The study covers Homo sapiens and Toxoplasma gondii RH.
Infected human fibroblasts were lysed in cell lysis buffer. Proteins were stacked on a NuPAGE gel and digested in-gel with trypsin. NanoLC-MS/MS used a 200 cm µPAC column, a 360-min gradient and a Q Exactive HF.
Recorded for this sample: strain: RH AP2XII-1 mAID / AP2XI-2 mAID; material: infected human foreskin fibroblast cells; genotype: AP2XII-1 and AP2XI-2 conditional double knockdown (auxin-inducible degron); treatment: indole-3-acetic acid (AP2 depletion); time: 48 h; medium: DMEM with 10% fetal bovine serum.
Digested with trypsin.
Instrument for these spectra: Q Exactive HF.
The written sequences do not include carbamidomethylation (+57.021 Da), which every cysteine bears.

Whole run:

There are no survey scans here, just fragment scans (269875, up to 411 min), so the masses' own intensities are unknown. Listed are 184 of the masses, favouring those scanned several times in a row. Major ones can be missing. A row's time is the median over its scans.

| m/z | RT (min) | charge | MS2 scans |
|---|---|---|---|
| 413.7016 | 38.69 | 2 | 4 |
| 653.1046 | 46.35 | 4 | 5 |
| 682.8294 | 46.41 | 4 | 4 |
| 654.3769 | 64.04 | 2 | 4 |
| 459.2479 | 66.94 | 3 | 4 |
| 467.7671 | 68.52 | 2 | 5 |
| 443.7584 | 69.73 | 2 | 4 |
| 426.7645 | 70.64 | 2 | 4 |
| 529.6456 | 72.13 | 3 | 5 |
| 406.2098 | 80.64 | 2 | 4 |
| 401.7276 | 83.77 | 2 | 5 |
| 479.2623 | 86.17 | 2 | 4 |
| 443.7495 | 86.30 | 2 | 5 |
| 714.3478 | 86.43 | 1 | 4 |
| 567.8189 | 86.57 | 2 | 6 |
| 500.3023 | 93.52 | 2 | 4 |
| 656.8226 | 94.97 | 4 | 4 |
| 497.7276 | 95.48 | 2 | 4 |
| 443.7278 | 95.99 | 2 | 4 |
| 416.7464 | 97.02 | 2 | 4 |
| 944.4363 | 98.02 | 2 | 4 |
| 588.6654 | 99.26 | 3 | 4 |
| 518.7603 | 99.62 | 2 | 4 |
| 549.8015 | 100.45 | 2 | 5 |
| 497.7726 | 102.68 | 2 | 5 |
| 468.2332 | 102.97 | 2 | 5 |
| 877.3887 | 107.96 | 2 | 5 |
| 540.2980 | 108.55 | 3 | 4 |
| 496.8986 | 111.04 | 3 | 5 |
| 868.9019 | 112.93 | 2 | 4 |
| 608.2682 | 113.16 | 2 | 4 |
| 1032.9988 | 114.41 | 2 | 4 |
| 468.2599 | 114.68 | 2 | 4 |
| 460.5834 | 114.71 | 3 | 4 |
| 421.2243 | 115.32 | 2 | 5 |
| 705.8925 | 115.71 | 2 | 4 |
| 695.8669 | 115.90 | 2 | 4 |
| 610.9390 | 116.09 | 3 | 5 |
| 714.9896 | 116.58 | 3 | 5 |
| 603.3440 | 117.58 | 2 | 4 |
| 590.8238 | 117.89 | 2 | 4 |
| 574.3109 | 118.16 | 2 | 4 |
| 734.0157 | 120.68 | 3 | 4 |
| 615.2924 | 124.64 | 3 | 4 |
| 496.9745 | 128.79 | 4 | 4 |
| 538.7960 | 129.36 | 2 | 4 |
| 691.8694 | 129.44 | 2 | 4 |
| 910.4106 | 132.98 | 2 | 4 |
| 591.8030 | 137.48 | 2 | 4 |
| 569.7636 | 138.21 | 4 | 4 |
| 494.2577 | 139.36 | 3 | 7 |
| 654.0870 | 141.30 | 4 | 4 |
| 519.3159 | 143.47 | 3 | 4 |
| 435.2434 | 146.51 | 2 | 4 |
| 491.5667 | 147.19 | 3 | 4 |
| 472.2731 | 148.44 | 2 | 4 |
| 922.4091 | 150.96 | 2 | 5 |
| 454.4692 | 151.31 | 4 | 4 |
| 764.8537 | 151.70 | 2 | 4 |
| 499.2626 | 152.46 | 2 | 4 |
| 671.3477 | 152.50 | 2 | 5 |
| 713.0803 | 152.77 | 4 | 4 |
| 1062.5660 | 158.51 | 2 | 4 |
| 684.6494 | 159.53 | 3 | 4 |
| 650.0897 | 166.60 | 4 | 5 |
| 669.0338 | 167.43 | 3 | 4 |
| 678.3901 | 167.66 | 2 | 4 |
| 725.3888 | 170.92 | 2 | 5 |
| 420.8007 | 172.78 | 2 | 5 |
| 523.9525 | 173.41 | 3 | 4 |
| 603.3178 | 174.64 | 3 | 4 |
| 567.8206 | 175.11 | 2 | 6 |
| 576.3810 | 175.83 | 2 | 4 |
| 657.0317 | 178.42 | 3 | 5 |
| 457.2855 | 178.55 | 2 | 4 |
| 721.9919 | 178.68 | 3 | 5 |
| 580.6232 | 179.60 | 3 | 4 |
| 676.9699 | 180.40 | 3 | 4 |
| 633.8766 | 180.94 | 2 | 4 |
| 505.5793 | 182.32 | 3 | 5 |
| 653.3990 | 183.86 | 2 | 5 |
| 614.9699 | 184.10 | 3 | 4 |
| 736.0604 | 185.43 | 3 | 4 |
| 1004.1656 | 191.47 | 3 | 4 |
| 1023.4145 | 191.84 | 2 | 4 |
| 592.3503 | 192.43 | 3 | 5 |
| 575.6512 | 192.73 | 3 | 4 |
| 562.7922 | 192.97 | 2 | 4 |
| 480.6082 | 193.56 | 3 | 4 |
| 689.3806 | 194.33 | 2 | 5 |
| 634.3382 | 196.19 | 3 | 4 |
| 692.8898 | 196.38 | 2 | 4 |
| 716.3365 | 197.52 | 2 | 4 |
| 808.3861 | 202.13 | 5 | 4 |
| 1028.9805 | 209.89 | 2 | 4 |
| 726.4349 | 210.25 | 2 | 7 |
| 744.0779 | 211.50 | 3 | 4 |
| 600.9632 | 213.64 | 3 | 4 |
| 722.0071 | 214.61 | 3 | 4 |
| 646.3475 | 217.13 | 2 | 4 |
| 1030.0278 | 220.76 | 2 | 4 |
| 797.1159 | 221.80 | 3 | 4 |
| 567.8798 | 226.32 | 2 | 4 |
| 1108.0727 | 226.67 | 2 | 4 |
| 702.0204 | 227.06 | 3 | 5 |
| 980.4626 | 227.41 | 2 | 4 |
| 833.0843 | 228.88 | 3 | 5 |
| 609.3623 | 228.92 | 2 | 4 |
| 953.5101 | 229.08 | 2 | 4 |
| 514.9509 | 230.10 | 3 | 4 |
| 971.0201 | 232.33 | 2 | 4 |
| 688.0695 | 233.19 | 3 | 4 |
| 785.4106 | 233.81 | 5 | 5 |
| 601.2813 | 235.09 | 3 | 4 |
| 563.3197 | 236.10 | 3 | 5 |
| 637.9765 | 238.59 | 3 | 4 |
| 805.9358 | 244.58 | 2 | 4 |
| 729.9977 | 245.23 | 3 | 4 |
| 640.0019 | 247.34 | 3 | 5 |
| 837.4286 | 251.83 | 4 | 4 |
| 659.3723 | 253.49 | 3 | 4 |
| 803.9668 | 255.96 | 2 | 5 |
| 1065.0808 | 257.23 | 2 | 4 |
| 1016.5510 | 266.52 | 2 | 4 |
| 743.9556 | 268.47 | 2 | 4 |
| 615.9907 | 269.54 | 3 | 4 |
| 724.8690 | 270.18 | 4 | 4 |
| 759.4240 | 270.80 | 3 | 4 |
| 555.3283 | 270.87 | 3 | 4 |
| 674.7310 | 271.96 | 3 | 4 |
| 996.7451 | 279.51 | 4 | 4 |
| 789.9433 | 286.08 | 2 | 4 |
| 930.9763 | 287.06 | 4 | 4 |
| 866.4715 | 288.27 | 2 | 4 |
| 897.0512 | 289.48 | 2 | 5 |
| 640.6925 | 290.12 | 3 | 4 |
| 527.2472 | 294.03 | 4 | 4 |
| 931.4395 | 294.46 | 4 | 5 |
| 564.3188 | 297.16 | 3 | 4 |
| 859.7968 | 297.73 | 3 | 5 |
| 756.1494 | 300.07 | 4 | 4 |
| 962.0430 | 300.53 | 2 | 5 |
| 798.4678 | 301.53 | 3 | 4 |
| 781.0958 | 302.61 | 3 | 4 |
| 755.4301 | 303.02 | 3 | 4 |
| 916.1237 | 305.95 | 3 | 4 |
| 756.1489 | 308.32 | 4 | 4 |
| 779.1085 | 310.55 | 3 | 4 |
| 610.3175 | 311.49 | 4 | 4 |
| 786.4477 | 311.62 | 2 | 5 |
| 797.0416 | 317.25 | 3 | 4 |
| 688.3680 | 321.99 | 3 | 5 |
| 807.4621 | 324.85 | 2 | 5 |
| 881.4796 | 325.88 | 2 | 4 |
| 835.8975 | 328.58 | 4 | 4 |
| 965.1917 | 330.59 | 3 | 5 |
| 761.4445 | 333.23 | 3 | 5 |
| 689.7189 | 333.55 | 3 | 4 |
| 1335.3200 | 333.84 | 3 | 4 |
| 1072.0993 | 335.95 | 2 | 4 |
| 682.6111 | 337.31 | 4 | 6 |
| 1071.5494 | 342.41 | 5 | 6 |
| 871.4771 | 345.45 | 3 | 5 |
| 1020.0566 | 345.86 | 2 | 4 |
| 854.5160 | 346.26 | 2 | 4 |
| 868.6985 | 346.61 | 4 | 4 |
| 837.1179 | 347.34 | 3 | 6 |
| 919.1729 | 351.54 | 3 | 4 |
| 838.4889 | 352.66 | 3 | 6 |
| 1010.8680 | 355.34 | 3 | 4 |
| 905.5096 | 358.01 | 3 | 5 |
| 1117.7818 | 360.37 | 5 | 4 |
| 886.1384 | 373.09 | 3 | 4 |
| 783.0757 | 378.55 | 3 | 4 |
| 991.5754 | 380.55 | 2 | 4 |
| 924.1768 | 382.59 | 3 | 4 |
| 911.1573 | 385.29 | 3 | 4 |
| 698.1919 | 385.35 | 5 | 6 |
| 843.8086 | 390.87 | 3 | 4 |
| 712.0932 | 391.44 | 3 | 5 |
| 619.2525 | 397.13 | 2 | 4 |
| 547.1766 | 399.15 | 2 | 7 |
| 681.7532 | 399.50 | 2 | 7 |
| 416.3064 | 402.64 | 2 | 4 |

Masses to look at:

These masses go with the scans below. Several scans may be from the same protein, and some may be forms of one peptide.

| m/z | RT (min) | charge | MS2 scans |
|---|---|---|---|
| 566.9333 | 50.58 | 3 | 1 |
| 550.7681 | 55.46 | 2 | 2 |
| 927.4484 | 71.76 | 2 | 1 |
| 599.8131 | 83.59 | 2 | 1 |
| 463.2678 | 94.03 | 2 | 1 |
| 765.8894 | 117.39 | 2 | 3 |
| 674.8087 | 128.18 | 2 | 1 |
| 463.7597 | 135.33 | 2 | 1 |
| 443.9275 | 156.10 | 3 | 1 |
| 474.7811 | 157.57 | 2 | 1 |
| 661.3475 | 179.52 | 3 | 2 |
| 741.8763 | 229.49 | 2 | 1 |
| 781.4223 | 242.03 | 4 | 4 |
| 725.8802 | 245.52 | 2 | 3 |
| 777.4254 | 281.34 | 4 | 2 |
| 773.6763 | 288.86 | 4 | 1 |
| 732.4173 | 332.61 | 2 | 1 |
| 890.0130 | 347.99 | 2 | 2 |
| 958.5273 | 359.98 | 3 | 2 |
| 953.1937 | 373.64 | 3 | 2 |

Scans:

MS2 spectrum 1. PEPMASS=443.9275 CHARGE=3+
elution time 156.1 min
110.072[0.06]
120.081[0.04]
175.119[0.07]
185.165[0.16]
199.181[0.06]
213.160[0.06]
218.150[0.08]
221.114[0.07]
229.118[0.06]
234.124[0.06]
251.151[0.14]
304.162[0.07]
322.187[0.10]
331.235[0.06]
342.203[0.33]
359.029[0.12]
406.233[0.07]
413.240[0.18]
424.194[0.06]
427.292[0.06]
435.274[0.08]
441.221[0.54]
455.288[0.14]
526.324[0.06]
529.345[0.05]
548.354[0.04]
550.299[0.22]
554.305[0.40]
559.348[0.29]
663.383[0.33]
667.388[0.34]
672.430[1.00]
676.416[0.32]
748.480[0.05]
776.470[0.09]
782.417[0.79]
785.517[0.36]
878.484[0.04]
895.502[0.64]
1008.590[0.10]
Top hit: LHALLDLLHER
Est. probability: 99%
Source protein: Putative thioredoxin (TGRH88_056060, A0A7J6JYL2, Toxoplasma gondii)
Annotation: 110.072: imm(H) | 175.119: y1 | 221.114: y3^2+ | 229.118: internal-LD | 251.151: b2 | 304.162: y2 | 322.187: b3 | 342.203: internal-LLD | 406.233: y10^3+ | 413.240: internal-ALLD | 424.194: y3-NH3 | 435.274: b4 | 441.221: y3 | 455.288: internal-LLDL | 548.354: b5 | 554.305: y4 | 663.383: b6 | 667.388: y5 | 776.470: b7 | 782.417: y6 | 895.502: y7 | 1008.590: y8

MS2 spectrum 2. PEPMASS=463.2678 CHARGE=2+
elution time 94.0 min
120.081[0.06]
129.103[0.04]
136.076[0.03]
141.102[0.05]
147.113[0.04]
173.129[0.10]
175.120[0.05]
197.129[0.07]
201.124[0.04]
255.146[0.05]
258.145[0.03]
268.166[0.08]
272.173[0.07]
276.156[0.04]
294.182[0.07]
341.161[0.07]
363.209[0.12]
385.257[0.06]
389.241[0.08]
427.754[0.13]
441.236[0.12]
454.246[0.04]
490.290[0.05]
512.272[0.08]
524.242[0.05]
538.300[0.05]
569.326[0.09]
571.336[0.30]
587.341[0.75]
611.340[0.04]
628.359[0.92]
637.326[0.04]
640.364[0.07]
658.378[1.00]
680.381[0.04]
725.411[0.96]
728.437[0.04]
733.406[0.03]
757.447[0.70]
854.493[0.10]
Top hit: TVPGWLPR
Est. probability: 99%
Source protein: RNA recognition motif-containing protein (BN1205_044210, B9Q072, Toxoplasma gondii)
Annotation: 173.129: a2 | 175.120: y1 | 197.129: internal-VP | 201.124: b2 | 255.146: y2-NH3 | 272.173: y2 | 341.161: internal-PGW | 363.209: y6^2+ | 385.257: y3 | 454.246: internal-PGWL | 571.336: y4 | 628.359: y5 | 725.411: y6 | 733.406: b7-H2O

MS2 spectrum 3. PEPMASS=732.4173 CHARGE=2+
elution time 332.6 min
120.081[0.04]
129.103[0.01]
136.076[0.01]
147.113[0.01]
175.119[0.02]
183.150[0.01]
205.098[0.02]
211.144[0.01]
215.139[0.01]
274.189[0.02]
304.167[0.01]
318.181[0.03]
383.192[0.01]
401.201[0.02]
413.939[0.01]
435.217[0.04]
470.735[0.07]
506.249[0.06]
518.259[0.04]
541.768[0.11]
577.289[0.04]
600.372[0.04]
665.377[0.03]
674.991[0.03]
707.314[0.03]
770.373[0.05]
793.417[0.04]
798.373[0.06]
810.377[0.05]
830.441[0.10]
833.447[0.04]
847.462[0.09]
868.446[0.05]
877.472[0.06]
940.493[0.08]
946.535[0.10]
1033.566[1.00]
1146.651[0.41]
Top hit: FGLLSVW(+31.99)LLEVR
Est. probability: 65%
Source protein: Putative thioredoxin (TGRH88_056060, A0A7J6JYL2, Toxoplasma gondii), if the peptide is right
Annotation: 120.081: imm(F) | 175.119: y1 | 205.098: b2 | 274.189: y2 | 318.181: b3 | 518.259: internal-LSVW(+31.99) | 830.441: y6-NH3 | 847.462: y6 | 946.535: y7 | 1033.566: y8 | 1146.651: y9

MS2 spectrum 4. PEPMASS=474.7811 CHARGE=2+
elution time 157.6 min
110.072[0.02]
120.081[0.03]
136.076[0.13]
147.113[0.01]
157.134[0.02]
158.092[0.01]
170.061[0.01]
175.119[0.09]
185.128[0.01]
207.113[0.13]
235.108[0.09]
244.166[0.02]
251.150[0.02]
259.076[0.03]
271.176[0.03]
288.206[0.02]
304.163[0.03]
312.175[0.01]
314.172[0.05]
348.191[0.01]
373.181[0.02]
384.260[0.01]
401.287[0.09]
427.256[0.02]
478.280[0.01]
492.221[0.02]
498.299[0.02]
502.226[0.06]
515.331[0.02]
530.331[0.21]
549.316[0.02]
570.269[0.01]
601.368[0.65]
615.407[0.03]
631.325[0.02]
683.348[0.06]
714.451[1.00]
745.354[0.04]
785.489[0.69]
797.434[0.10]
Top hit: YALAELLR
Est. probability: 99%
Source protein: Putative thioredoxin (TGRH88_056060, A0A7J6JYL2, Toxoplasma gondii)
Annotation: 136.076: imm(Y) | 157.134: internal-AL-CO | 158.092: y1-NH3 | 175.119: y1 | 185.128: internal-AL | 207.113: a2 | 235.108: b2 | 271.176: y2-NH3 | 288.206: y2 | 314.172: internal-LAE | 348.191: b3 | 384.260: y3-NH3 | 401.287: y3 | 427.256: internal-LAEL | 530.331: y4 | 601.368: y5 | 714.451: y6 | 785.489: y7

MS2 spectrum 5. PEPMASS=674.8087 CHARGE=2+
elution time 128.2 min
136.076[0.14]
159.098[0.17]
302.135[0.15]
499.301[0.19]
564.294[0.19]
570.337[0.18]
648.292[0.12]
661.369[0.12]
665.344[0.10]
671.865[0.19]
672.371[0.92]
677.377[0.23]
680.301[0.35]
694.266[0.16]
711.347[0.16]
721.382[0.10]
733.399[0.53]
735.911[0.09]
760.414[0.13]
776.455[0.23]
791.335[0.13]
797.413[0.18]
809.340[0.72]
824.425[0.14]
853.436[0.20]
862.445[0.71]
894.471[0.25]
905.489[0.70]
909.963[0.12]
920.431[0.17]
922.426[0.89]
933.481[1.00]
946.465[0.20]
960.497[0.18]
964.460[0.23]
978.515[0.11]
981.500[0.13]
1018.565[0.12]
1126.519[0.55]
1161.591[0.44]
Top hit: GYGFIEFENDR via the M+2 peak
Est. probability: 90%
Source protein: RNA recognition motif-containing protein (BN1205_044210, B9Q072, Toxoplasma gondii)
Annotation: 136.076: imm(Y) | 680.301: y5 | 791.335: y6-H2O | 809.340: y6 | 922.426: y7 | 1126.519: y9

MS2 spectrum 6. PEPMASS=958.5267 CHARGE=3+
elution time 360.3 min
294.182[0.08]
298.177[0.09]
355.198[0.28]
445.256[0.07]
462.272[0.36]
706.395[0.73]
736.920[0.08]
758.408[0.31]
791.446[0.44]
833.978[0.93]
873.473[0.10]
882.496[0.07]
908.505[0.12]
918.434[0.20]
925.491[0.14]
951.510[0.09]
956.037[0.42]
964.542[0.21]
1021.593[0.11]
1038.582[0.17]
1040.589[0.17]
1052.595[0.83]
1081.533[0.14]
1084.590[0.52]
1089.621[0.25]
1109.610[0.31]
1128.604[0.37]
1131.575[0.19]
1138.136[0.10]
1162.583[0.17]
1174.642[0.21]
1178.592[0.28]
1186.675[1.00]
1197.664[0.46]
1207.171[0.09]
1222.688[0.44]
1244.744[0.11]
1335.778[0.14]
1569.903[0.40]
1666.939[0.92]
Top hit: (+42.01)-AAIGM(+15.99)PPHILALFQARPPLDPFPAFK
Est. probability: 90%
Source protein: RNA recognition motif-containing protein (BN1205_044210, B9Q072, Toxoplasma gondii)
Annotation: 294.182: y2 | 298.177: b3 | 355.198: b4 | 445.256: internal-PPHI | 462.272: y4 | 706.395: y6 | 873.473: b16^2+ | 956.037: y17-NH3^2+ | 964.542: y17^2+ | 1084.590: b20^2+ | 1089.621: y19^2+ | 1128.604: y10 | 1138.136: y20^2+ | 1186.675: y21^2+ | 1197.664: b22-H2O^2+

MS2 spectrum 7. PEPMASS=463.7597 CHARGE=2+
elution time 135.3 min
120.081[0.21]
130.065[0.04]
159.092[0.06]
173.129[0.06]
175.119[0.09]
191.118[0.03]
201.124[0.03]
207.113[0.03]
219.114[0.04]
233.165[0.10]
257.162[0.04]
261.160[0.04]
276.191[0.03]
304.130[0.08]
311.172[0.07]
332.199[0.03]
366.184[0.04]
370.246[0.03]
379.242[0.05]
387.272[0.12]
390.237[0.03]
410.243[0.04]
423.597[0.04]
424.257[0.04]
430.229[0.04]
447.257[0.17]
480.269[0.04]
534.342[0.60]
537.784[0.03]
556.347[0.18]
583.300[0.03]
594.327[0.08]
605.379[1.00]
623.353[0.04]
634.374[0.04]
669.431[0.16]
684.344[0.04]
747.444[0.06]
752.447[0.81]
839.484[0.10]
Top hit: SSFAFLVR
Est. probability: 99%
Source protein: Putative thioredoxin (TGRH88_056060, A0A7J6JYL2, Toxoplasma gondii)
Annotation: 120.081: imm(F) | 175.119: y1 | 191.118: internal-FA-CO | 219.114: internal-FA | 233.165: internal-FL-CO | 257.162: y2-NH3 | 261.160: internal-FL | 304.130: b3-H2O | 332.199: internal-AFL | 366.184: internal-FAF | 370.246: y3-NH3 | 387.272: y3 | 534.342: y4 | 605.379: y5 | 752.447: y6 | 839.484: y7

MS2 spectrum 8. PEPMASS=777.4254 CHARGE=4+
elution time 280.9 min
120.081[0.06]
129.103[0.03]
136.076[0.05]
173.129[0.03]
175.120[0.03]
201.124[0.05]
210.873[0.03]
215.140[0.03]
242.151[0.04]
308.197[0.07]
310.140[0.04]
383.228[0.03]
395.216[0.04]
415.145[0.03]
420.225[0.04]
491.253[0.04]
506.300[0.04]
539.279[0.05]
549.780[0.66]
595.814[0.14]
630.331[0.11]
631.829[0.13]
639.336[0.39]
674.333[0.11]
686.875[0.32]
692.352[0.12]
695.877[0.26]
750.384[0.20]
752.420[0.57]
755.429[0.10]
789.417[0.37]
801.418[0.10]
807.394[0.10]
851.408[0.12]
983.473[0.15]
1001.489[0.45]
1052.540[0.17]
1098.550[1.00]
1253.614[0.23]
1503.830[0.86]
Top hit: KPPM(+15.99)TAGHLQLSLLPPLPTPPDPATLMEK
Est. probability: 90%
Source protein: RNA recognition motif-containing protein (BN1205_044210, B9Q072, Toxoplasma gondii)
Annotation: 129.103: y1-H2O | 173.129: internal-LS-CO | 201.124: internal-LS | 215.140: internal-TL | 242.151: internal-LQ | 308.197: internal-LPP | 310.140: internal-PPD | 383.228: internal-PATL | 395.216: y7^2+ | 506.300: internal-PPLPT | 539.279: b10^2+ | 549.780: y10^2+ | 595.814: b11^2+ | 630.331: b12-H2O^2+ | 639.336: b12^2+ | 686.875: b13-H2O^2+ | 695.877: b13^2+ | 752.420: b14^2+ | 789.417: y7 | 983.473: y9-H2O | 1001.489: y9 | 1098.550: y10 | 1503.830: b14

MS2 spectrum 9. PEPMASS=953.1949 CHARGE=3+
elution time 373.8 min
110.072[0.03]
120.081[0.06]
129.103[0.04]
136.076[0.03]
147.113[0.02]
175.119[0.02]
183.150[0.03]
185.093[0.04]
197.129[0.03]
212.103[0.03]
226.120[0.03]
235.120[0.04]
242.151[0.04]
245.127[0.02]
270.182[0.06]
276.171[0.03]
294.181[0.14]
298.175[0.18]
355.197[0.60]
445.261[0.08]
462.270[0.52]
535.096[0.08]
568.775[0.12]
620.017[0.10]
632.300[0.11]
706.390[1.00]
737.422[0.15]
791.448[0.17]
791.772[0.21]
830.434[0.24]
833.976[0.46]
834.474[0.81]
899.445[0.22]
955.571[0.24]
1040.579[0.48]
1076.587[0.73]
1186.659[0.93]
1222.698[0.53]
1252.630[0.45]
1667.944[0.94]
Against scan 6, the neutral mass is about 16.00 Da lighter. The peaks in common include that scan's b3, b4, y2, y4, y6 and y21^2+. Shifted by that mass, divided by the ion's charge: that scan's b20^2+ to 1076.587.
Top hit: (+42.01)-AAIGMPPHILALFQARPPLDPFPAFK
Est. probability: 90%
Source protein: RNA recognition motif-containing protein (BN1205_044210, B9Q072, Toxoplasma gondii)
Annotation: 110.072: imm(H) | 120.081: imm(F) | 129.103: y1-H2O | 147.113: y1 | 185.093: b2 | 235.120: internal-PH | 242.151: internal-AIG | 245.127: internal-PF | 270.182: a3 | 276.171: y2-H2O | 294.181: y2 | 298.175: b3 | 355.197: b4 | 462.270: y4 | 706.390: y6 | 1076.587: b20^2+ | 1186.659: y21^2+

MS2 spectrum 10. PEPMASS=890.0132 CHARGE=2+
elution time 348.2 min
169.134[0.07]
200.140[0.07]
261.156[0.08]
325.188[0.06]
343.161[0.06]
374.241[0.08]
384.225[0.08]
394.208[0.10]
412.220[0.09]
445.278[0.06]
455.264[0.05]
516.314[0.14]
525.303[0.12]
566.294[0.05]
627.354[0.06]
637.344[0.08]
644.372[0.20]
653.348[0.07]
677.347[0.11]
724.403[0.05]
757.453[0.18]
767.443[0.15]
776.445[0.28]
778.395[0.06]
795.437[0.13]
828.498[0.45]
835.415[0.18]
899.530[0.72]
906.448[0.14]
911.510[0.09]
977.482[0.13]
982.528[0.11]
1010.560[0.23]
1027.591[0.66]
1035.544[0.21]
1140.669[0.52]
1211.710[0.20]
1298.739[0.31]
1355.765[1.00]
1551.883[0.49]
Top hit: NLPVGSALQAALQAALGGK
Est. probability: 99%
Source protein: Putative thioredoxin (TGRH88_056060, A0A7J6JYL2, Toxoplasma gondii)
Annotation: 200.140: a2 | 261.156: y3 | 325.188: b3 | 374.241: y4 | 384.225: internal-ALQA | 412.220: internal-PVGSA | 445.278: y5 | 516.314: y6 | 525.303: internal-PVGSAL | 627.354: y7-NH3 | 644.372: y7 | 757.453: y8 | 767.443: y17-H2O^2+ | 776.445: y17^2+ | 828.498: y9 | 899.530: y10 | 1010.560: y11-NH3 | 1027.591: y11 | 1140.669: y12 | 1211.710: y13 | 1298.739: y14 | 1355.765: y15 | 1551.883: y17

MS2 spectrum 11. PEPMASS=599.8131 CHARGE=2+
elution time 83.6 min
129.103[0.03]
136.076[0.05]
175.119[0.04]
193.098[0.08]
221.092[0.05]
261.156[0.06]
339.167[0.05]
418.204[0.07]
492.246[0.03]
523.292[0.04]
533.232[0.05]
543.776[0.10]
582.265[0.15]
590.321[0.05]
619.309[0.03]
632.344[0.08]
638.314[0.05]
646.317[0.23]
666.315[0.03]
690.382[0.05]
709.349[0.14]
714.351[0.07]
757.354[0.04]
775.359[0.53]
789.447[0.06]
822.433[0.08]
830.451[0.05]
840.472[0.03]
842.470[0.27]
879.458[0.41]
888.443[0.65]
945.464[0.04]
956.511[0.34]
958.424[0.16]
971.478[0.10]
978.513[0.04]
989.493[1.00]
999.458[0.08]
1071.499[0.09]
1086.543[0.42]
Top hit: GYVGLADYVNK
Est. probability: 99%
Source protein: RNA recognition motif-containing protein (BN1205_044210, B9Q072, Toxoplasma gondii)
Annotation: 129.103: y1-H2O | 136.076: imm(Y) | 193.098: a2 | 221.092: b2 | 261.156: y2 | 523.292: y4 | 638.314: y5 | 709.349: y6 | 822.433: y7 | 879.458: y8 | 978.513: y9
Looks chimeric with: IPTLELDNER, charge 2, m/z 600.32; its peaks: 175.119: y1 | 418.204: y3 | 533.232: y4 | 646.317: y5 | 775.359: y6 | 888.443: y7 | 989.493: y8 | 1086.543: y9

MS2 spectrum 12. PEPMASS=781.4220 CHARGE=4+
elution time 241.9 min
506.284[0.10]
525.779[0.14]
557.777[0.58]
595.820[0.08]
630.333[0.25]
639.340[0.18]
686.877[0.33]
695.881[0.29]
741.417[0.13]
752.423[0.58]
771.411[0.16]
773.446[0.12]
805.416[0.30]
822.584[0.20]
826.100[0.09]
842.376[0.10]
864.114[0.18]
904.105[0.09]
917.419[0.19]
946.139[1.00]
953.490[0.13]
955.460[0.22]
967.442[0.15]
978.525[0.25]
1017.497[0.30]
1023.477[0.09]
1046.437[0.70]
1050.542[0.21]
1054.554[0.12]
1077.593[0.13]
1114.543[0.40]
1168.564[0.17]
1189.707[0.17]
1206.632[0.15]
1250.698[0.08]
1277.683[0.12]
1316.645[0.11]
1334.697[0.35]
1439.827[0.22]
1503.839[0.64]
Compared with scan 8, the neutral mass is about 15.99 Da heavier. Shared peaks include scan 8's b11^2+, b12^2+, b13^2+, b14 and b14^2+. Moved by the same mass, divided by the ion's charge: that scan's y7 to 805.416, y9 to 1017.497, y10 to 1114.543, y10^2+ to 557.777.
Top hit: KPPM(+15.99)TAGHLQLSLLPPLPTPPDPATLM(+15.99)EK
Est. probability: 90%
Source protein: RNA recognition motif-containing protein (BN1205_044210, B9Q072, Toxoplasma gondii)
Annotation: 525.779: y10-CH4SO^2+ | 557.777: y10^2+ | 595.820: b11^2+ | 630.333: b12-H2O^2+ | 639.340: b12^2+ | 686.877: b13-H2O^2+ | 695.881: b13^2+ | 741.417: y7-CH4SO | 752.423: b14^2+ | 805.416: y7 | 953.490: y9-CH4SO | 1017.497: y9 | 1114.543: y10 | 1277.683: b12 | 1503.839: b14

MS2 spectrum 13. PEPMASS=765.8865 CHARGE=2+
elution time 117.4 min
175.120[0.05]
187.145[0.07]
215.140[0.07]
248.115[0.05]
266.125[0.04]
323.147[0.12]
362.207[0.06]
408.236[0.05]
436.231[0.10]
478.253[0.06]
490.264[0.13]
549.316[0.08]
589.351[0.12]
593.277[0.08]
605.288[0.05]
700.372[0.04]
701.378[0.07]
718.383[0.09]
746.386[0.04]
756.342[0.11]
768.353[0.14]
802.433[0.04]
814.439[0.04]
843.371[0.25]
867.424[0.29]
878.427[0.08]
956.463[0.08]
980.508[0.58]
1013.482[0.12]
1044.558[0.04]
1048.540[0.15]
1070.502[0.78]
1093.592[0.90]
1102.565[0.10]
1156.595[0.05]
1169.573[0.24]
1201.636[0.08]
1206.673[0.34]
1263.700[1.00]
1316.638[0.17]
Top hit: TLFVGGISYDTTEK
Est. probability: 90%
Source protein: RNA recognition motif-containing protein (BN1205_044210, B9Q072, Toxoplasma gondii)
Annotation: 187.145: a2 | 215.140: b2 | 362.207: b3 | 478.253: y4 | 593.277: y5 | 756.342: y6 | 843.371: y7 | 956.463: y8 | 1013.482: y9 | 1070.502: y10 | 1169.573: y11 | 1316.638: y12

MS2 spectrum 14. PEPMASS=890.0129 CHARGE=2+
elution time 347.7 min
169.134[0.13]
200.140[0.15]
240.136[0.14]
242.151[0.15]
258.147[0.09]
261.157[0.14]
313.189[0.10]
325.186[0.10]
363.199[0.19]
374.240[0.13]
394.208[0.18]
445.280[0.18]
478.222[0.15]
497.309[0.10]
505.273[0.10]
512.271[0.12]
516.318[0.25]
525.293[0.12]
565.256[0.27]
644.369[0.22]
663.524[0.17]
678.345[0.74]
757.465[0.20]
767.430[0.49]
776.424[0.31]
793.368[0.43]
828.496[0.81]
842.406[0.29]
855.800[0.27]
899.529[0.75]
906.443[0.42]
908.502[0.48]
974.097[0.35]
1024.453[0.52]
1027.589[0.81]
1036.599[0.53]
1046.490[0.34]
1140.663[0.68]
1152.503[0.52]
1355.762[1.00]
The same precursor as scan 10. Shared peaks include that scan's y6, y7, y8, y9, y10, y11, y12 and y15.
Top hit: NLPVGSALQAALQAALGGK
Est. probability: 99%
Source protein: Putative thioredoxin (TGRH88_056060, A0A7J6JYL2, Toxoplasma gondii)
Annotation: 200.140: a2 | 242.151: internal-LQ | 261.157: y3 | 313.189: internal-ALQ | 325.186: b3 | 374.240: y4 | 445.280: y5 | 516.318: y6 | 644.369: y7 | 757.465: y8 | 767.430: y17-H2O^2+ | 828.496: y9 | 899.529: y10 | 1027.589: y11 | 1140.663: y12 | 1355.762: y15
Looks chimeric with: GSLLVAGLAVASEMSEETEDLSDSTR, charge 3, m/z 889.76; its peaks: 258.147: b3 | 363.199: y3 | 478.222: y4 | 565.256: y5 | 678.345: y6 | 793.368: y7 | 1152.503: y10

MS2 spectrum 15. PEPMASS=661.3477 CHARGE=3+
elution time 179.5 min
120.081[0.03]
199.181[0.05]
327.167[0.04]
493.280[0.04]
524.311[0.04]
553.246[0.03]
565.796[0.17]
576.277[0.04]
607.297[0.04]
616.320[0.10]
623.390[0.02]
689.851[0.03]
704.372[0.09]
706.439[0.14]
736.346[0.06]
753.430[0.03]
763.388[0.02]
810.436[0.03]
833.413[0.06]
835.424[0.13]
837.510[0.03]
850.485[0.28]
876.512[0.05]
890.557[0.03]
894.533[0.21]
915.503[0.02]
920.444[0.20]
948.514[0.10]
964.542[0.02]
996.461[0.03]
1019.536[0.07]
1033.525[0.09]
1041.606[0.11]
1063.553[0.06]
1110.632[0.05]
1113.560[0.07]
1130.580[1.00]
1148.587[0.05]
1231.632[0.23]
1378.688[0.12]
Top hit: LLETFFTPLSEKENASR
Est. probability: 99%
Source protein: Putative thioredoxin (TGRH88_056060, A0A7J6JYL2, Toxoplasma gondii)
Annotation: 120.081: imm(F) | 199.181: a2 | 565.796: y10^2+ | 576.277: y5 | 616.320: y11^2+ | 689.851: y12^2+ | 704.372: y6 | 763.388: y13^2+ | 833.413: y7 | 920.444: y8 | 1033.525: y9 | 1113.560: y10-NH3 | 1130.580: y10 | 1231.632: y11 | 1378.688: y12

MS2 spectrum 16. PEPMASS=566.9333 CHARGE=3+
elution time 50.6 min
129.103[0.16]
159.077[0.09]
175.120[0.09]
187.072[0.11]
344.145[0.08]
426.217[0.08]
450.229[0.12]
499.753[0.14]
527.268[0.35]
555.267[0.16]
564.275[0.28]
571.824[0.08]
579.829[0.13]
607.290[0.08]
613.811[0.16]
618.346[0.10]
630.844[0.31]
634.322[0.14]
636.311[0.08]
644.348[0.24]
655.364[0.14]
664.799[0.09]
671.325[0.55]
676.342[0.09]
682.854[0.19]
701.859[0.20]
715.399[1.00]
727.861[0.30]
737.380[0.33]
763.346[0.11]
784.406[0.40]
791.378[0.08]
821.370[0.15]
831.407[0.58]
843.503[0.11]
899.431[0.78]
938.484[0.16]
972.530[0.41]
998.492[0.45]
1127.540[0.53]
Top hit: DAALDSASHPNNVEMK
Est. probability: 90%
Source protein: Putative thioredoxin (TGRH88_056060, A0A7J6JYL2, Toxoplasma gondii)
Annotation: 129.103: y1-H2O | 159.077: a2 | 187.072: b2 | 555.267: y10-NH3^2+ | 607.290: y11^2+ | 664.799: y12^2+ | 831.407: y7

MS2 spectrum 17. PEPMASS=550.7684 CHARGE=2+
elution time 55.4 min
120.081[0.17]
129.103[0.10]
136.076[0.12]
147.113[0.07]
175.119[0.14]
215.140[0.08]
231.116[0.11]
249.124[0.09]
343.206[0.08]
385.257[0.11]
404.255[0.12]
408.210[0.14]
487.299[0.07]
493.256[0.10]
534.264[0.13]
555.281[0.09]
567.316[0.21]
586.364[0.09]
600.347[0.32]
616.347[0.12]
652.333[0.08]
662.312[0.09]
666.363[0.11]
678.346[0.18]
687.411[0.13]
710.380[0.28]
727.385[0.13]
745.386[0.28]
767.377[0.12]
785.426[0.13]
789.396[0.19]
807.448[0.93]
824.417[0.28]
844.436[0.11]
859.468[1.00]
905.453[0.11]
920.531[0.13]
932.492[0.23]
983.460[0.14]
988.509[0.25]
Top hit: EFEQYGSIK
Est. probability: 99%
Source protein: RNA recognition motif-containing protein (BN1205_044210, B9Q072, Toxoplasma gondii)
Annotation: 120.081: imm(F) | 129.103: y1-H2O | 136.076: imm(Y) | 147.113: y1 | 249.124: a2 | 404.255: y4 | 567.316: y5 | 678.346: y6-NH3 | 824.417: y7

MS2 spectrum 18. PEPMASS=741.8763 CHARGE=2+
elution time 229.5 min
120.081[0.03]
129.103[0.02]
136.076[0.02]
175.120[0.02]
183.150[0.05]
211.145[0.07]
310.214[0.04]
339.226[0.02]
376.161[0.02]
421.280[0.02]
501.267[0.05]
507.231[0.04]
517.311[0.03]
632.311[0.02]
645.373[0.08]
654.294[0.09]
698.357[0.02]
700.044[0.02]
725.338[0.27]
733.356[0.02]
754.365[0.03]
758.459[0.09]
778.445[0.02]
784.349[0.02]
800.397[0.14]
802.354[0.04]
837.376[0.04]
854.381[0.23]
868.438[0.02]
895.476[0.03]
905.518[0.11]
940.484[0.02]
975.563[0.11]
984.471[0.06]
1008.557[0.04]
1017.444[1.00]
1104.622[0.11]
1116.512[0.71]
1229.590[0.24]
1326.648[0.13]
Top hit: GVPLVYEAFNW(+31.99)R
Est. probability: 90%
Source protein: Phosphoenolpyruvate carboxykinase [GTP], mitochondrial (PCK2, Q16822, Homo sapiens)
Annotation: 120.081: imm(F) | 129.103: a2 | 136.076: imm(Y) | 175.120: y1 | 183.150: internal-PL-CO | 211.145: internal-PL | 310.214: internal-VPL | 376.161: y2-NH3 | 507.231: y3 | 654.294: y4 | 725.338: y5 | 733.356: precursor-NH3^2+ | 854.381: y6 | 1017.444: y7 | 1116.512: y8 | 1229.590: y9 | 1326.648: y10

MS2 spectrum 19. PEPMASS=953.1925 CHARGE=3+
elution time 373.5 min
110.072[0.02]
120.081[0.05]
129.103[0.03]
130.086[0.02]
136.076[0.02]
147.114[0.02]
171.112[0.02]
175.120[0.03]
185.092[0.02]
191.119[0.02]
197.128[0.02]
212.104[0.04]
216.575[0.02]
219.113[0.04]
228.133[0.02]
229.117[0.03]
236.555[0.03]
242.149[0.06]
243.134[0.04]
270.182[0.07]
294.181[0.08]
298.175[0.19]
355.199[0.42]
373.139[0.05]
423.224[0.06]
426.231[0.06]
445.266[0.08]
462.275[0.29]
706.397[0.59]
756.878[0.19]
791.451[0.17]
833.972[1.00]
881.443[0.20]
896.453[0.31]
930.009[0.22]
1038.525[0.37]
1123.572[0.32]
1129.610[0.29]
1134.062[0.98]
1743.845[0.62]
Same precursor as scan 9 and at about the same time. Shared peaks include scan 9's b2, b3, b4, y1, y2, y4 and y6.
Top hit: (+42.01)-AAIGMPPHILALFQARPPLDPFPAFK
Est. probability: 90%
Source protein: RNA recognition motif-containing protein (BN1205_044210, B9Q072, Toxoplasma gondii)
Annotation: 110.072: imm(H) | 120.081: imm(F) | 129.103: y1-H2O | 130.086: y1-NH3 | 147.114: y1 | 185.092: b2 | 242.149: internal-AIG | 270.182: a3 | 294.181: y2 | 298.175: b3 | 355.199: b4 | 423.224: internal-PPLD | 462.275: y4 | 706.397: y6 | 1129.610: y20-NH3^2+

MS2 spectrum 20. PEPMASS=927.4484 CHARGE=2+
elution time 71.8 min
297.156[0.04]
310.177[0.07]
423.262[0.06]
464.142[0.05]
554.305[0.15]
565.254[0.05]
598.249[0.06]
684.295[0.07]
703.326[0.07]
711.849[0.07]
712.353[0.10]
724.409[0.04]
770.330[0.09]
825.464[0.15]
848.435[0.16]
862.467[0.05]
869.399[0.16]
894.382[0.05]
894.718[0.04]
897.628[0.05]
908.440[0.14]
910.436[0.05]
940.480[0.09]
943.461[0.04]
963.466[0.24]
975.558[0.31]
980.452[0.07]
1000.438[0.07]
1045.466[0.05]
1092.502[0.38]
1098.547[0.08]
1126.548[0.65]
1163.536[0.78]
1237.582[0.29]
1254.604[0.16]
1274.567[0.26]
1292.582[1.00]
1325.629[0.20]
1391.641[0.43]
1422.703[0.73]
Top hit: TAGNSPAQGEDTAVMLYK via the M+1 peak
Est. probability: 98%
Source protein: Putative thioredoxin (TGRH88_056060, A0A7J6JYL2, Toxoplasma gondii)
Annotation: 297.156: internal-PAQ | 310.177: y2 | 423.262: y3 | 554.305: y4 | 598.249: internal-PAQGED | 703.326: y13-NH3^2+ | 711.849: y13^2+ | 712.353: y13^2+ isotope | 724.409: y6 | 825.464: y7 | 940.480: y8 | 1126.548: y10 | 1237.582: y11-NH3 | 1254.604: y11 | 1325.629: y12 | 1422.703: y13

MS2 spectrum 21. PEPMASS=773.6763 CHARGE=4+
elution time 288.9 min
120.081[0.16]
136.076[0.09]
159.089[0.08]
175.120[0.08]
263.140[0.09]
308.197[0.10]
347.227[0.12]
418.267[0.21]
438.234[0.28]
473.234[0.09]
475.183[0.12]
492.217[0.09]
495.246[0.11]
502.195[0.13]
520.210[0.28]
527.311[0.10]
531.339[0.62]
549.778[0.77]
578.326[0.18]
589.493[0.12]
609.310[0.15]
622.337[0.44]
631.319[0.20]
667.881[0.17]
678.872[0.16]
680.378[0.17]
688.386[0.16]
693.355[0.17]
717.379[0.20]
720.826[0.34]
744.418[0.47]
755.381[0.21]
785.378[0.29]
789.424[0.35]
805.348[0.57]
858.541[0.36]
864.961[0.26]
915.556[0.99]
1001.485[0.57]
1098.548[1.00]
Top hit: KPPMTAGHLQLSLLPPLPTPPDPATLMEK via the M+1 peak
Est. probability: 60%
Source protein: RNA recognition motif-containing protein (BN1205_044210, B9Q072, Toxoplasma gondii), if the peptide is right
Annotation: 308.197: internal-LPP | 549.778: y10^2+ | 609.310: b6-NH3 | 622.337: b12-H2O^2+ | 678.872: b13-H2O^2+ | 744.418: b14^2+ | 789.424: y7 | 1001.485: y9 | 1098.548: y10

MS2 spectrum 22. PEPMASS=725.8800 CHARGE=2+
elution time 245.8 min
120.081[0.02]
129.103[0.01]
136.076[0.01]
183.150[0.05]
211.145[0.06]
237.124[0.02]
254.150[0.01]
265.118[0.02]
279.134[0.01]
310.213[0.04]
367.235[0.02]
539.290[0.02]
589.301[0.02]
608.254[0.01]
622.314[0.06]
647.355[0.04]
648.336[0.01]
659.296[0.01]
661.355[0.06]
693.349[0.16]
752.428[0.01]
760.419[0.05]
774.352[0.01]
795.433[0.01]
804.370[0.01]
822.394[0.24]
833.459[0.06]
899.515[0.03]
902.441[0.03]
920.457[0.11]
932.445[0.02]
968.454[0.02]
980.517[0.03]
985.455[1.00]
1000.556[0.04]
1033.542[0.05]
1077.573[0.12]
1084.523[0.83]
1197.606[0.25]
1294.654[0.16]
Against scan 18, the neutral mass is about 31.99 Da lighter. Moved by the same mass: scan 18's y4 to 622.314, y5 to 693.349, y6 to 822.394, y7 to 985.455, y8 to 1084.523.
Top hit: GVPLVYEAFNWR
Est. probability: 99%
Source protein: Phosphoenolpyruvate carboxykinase [GTP], mitochondrial (PCK2, Q16822, Homo sapiens)
Annotation: 120.081: imm(F) | 129.103: a2 | 136.076: imm(Y) | 183.150: internal-PL-CO | 211.145: internal-PL | 254.150: b3 | 310.213: internal-VPL | 367.235: b4 | 622.314: y4 | 693.349: y5 | 822.394: y6 | 985.455: y7 | 1084.523: y8 | 1197.606: y9 | 1294.654: y10

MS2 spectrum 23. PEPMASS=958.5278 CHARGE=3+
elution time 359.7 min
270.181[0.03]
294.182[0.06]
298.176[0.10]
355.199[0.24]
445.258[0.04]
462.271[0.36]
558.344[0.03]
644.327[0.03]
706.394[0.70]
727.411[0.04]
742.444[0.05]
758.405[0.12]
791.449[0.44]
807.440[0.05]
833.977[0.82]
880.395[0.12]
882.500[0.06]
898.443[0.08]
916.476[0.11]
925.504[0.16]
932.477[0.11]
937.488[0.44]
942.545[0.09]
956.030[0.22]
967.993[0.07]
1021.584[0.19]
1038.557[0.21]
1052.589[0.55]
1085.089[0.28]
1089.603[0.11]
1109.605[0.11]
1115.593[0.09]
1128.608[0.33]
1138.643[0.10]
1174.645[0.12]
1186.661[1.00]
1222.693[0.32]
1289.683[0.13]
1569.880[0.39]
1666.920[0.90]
Same precursor as scan 6. Recurring here: that scan's b3, b4, y2, y4, y6, y10, y19^2+ and y21^2+.
Top hit: (+42.01)-AAIGM(+15.99)PPHILALFQARPPLDPFPAFK
Est. probability: 90%
Source protein: RNA recognition motif-containing protein (BN1205_044210, B9Q072, Toxoplasma gondii)
Annotation: 270.181: a3 | 294.182: y2 | 298.176: b3 | 355.199: b4 | 445.258: internal-PPHI | 462.271: y4 | 706.394: y6 | 956.030: y17-NH3^2+ | 1089.603: y19^2+ | 1128.608: y10 | 1186.661: y21^2+

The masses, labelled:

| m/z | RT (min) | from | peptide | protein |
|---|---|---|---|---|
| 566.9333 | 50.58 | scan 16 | DAALDSASHPNNVEMK | Putative thioredoxin (A0A7J6JYL2) |
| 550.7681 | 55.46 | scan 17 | EFEQYGSIK | RNA recognition motif-containing protein (B9Q072) |
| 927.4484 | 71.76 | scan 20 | TAGNSPAQGEDTAVMLYK via the M+1 peak | Putative thioredoxin (A0A7J6JYL2) |
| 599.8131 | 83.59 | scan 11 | GYVGLADYVNK | RNA recognition motif-containing protein (B9Q072) |
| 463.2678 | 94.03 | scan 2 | TVPGWLPR | RNA recognition motif-containing protein (B9Q072) |
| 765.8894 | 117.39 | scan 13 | TLFVGGISYDTTEK | RNA recognition motif-containing protein (B9Q072) |
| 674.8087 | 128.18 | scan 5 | GYGFIEFENDR via the M+2 peak | RNA recognition motif-containing protein (B9Q072) |
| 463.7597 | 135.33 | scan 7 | SSFAFLVR | Putative thioredoxin (A0A7J6JYL2) |
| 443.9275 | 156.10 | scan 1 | LHALLDLLHER | Putative thioredoxin (A0A7J6JYL2) |
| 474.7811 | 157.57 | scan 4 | YALAELLR | Putative thioredoxin (A0A7J6JYL2) |
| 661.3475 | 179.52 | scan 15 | LLETFFTPLSEKENASR | Putative thioredoxin (A0A7J6JYL2) |
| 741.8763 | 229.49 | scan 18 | GVPLVYEAFNW(+31.99)R | PCK2 |
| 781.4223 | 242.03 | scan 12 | KPPM(+15.99)TAGHLQLSLLPPLPTPPDPATLM(+15.99)EK | RNA recognition motif-containing protein (B9Q072) |
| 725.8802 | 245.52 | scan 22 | GVPLVYEAFNWR | PCK2 |
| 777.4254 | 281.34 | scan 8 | KPPM(+15.99)TAGHLQLSLLPPLPTPPDPATLMEK | RNA recognition motif-containing protein (B9Q072) |
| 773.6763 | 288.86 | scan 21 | KPPMTAGHLQLSLLPPLPTPPDPATLMEK via the M+1 peak (uncertain) | RNA recognition motif-containing protein (B9Q072), if the peptide is right |
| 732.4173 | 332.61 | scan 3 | FGLLSVW(+31.99)LLEVR (uncertain) | Putative thioredoxin (A0A7J6JYL2), if the peptide is right |
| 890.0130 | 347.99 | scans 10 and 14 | NLPVGSALQAALQAALGGK | Putative thioredoxin (A0A7J6JYL2) |
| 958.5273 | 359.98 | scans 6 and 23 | (+42.01)-AAIGM(+15.99)PPHILALFQARPPLDPFPAFK | RNA recognition motif-containing protein (B9Q072) |
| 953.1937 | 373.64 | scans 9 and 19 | (+42.01)-AAIGMPPHILALFQARPPLDPFPAFK | RNA recognition motif-containing protein (B9Q072) |

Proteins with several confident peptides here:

- Scans 1, 4, 7, 10, 14, 15, 16 and 20: 7 peptides of Putative thioredoxin (TGRH88_056060, A0A7J6JYL2, Toxoplasma gondii). These scans cover residues 130-145, 220-238, 258-265, 331-348, 355-362, 399-415 and 544-554 of its 714 residues. Scan 3 may belong here too.
- Scans 2, 5, 6, 8, 9, 11, 12, 13, 17, 19 and 23: 7 peptides of RNA recognition motif-containing protein (BN1205_044210, B9Q072, Toxoplasma gondii). These scans cover residues 2-27, 33-43, 99-112, 117-125, 139-149, 177-184 and 202-230 of its 274 residues. Scan 21 may belong here too.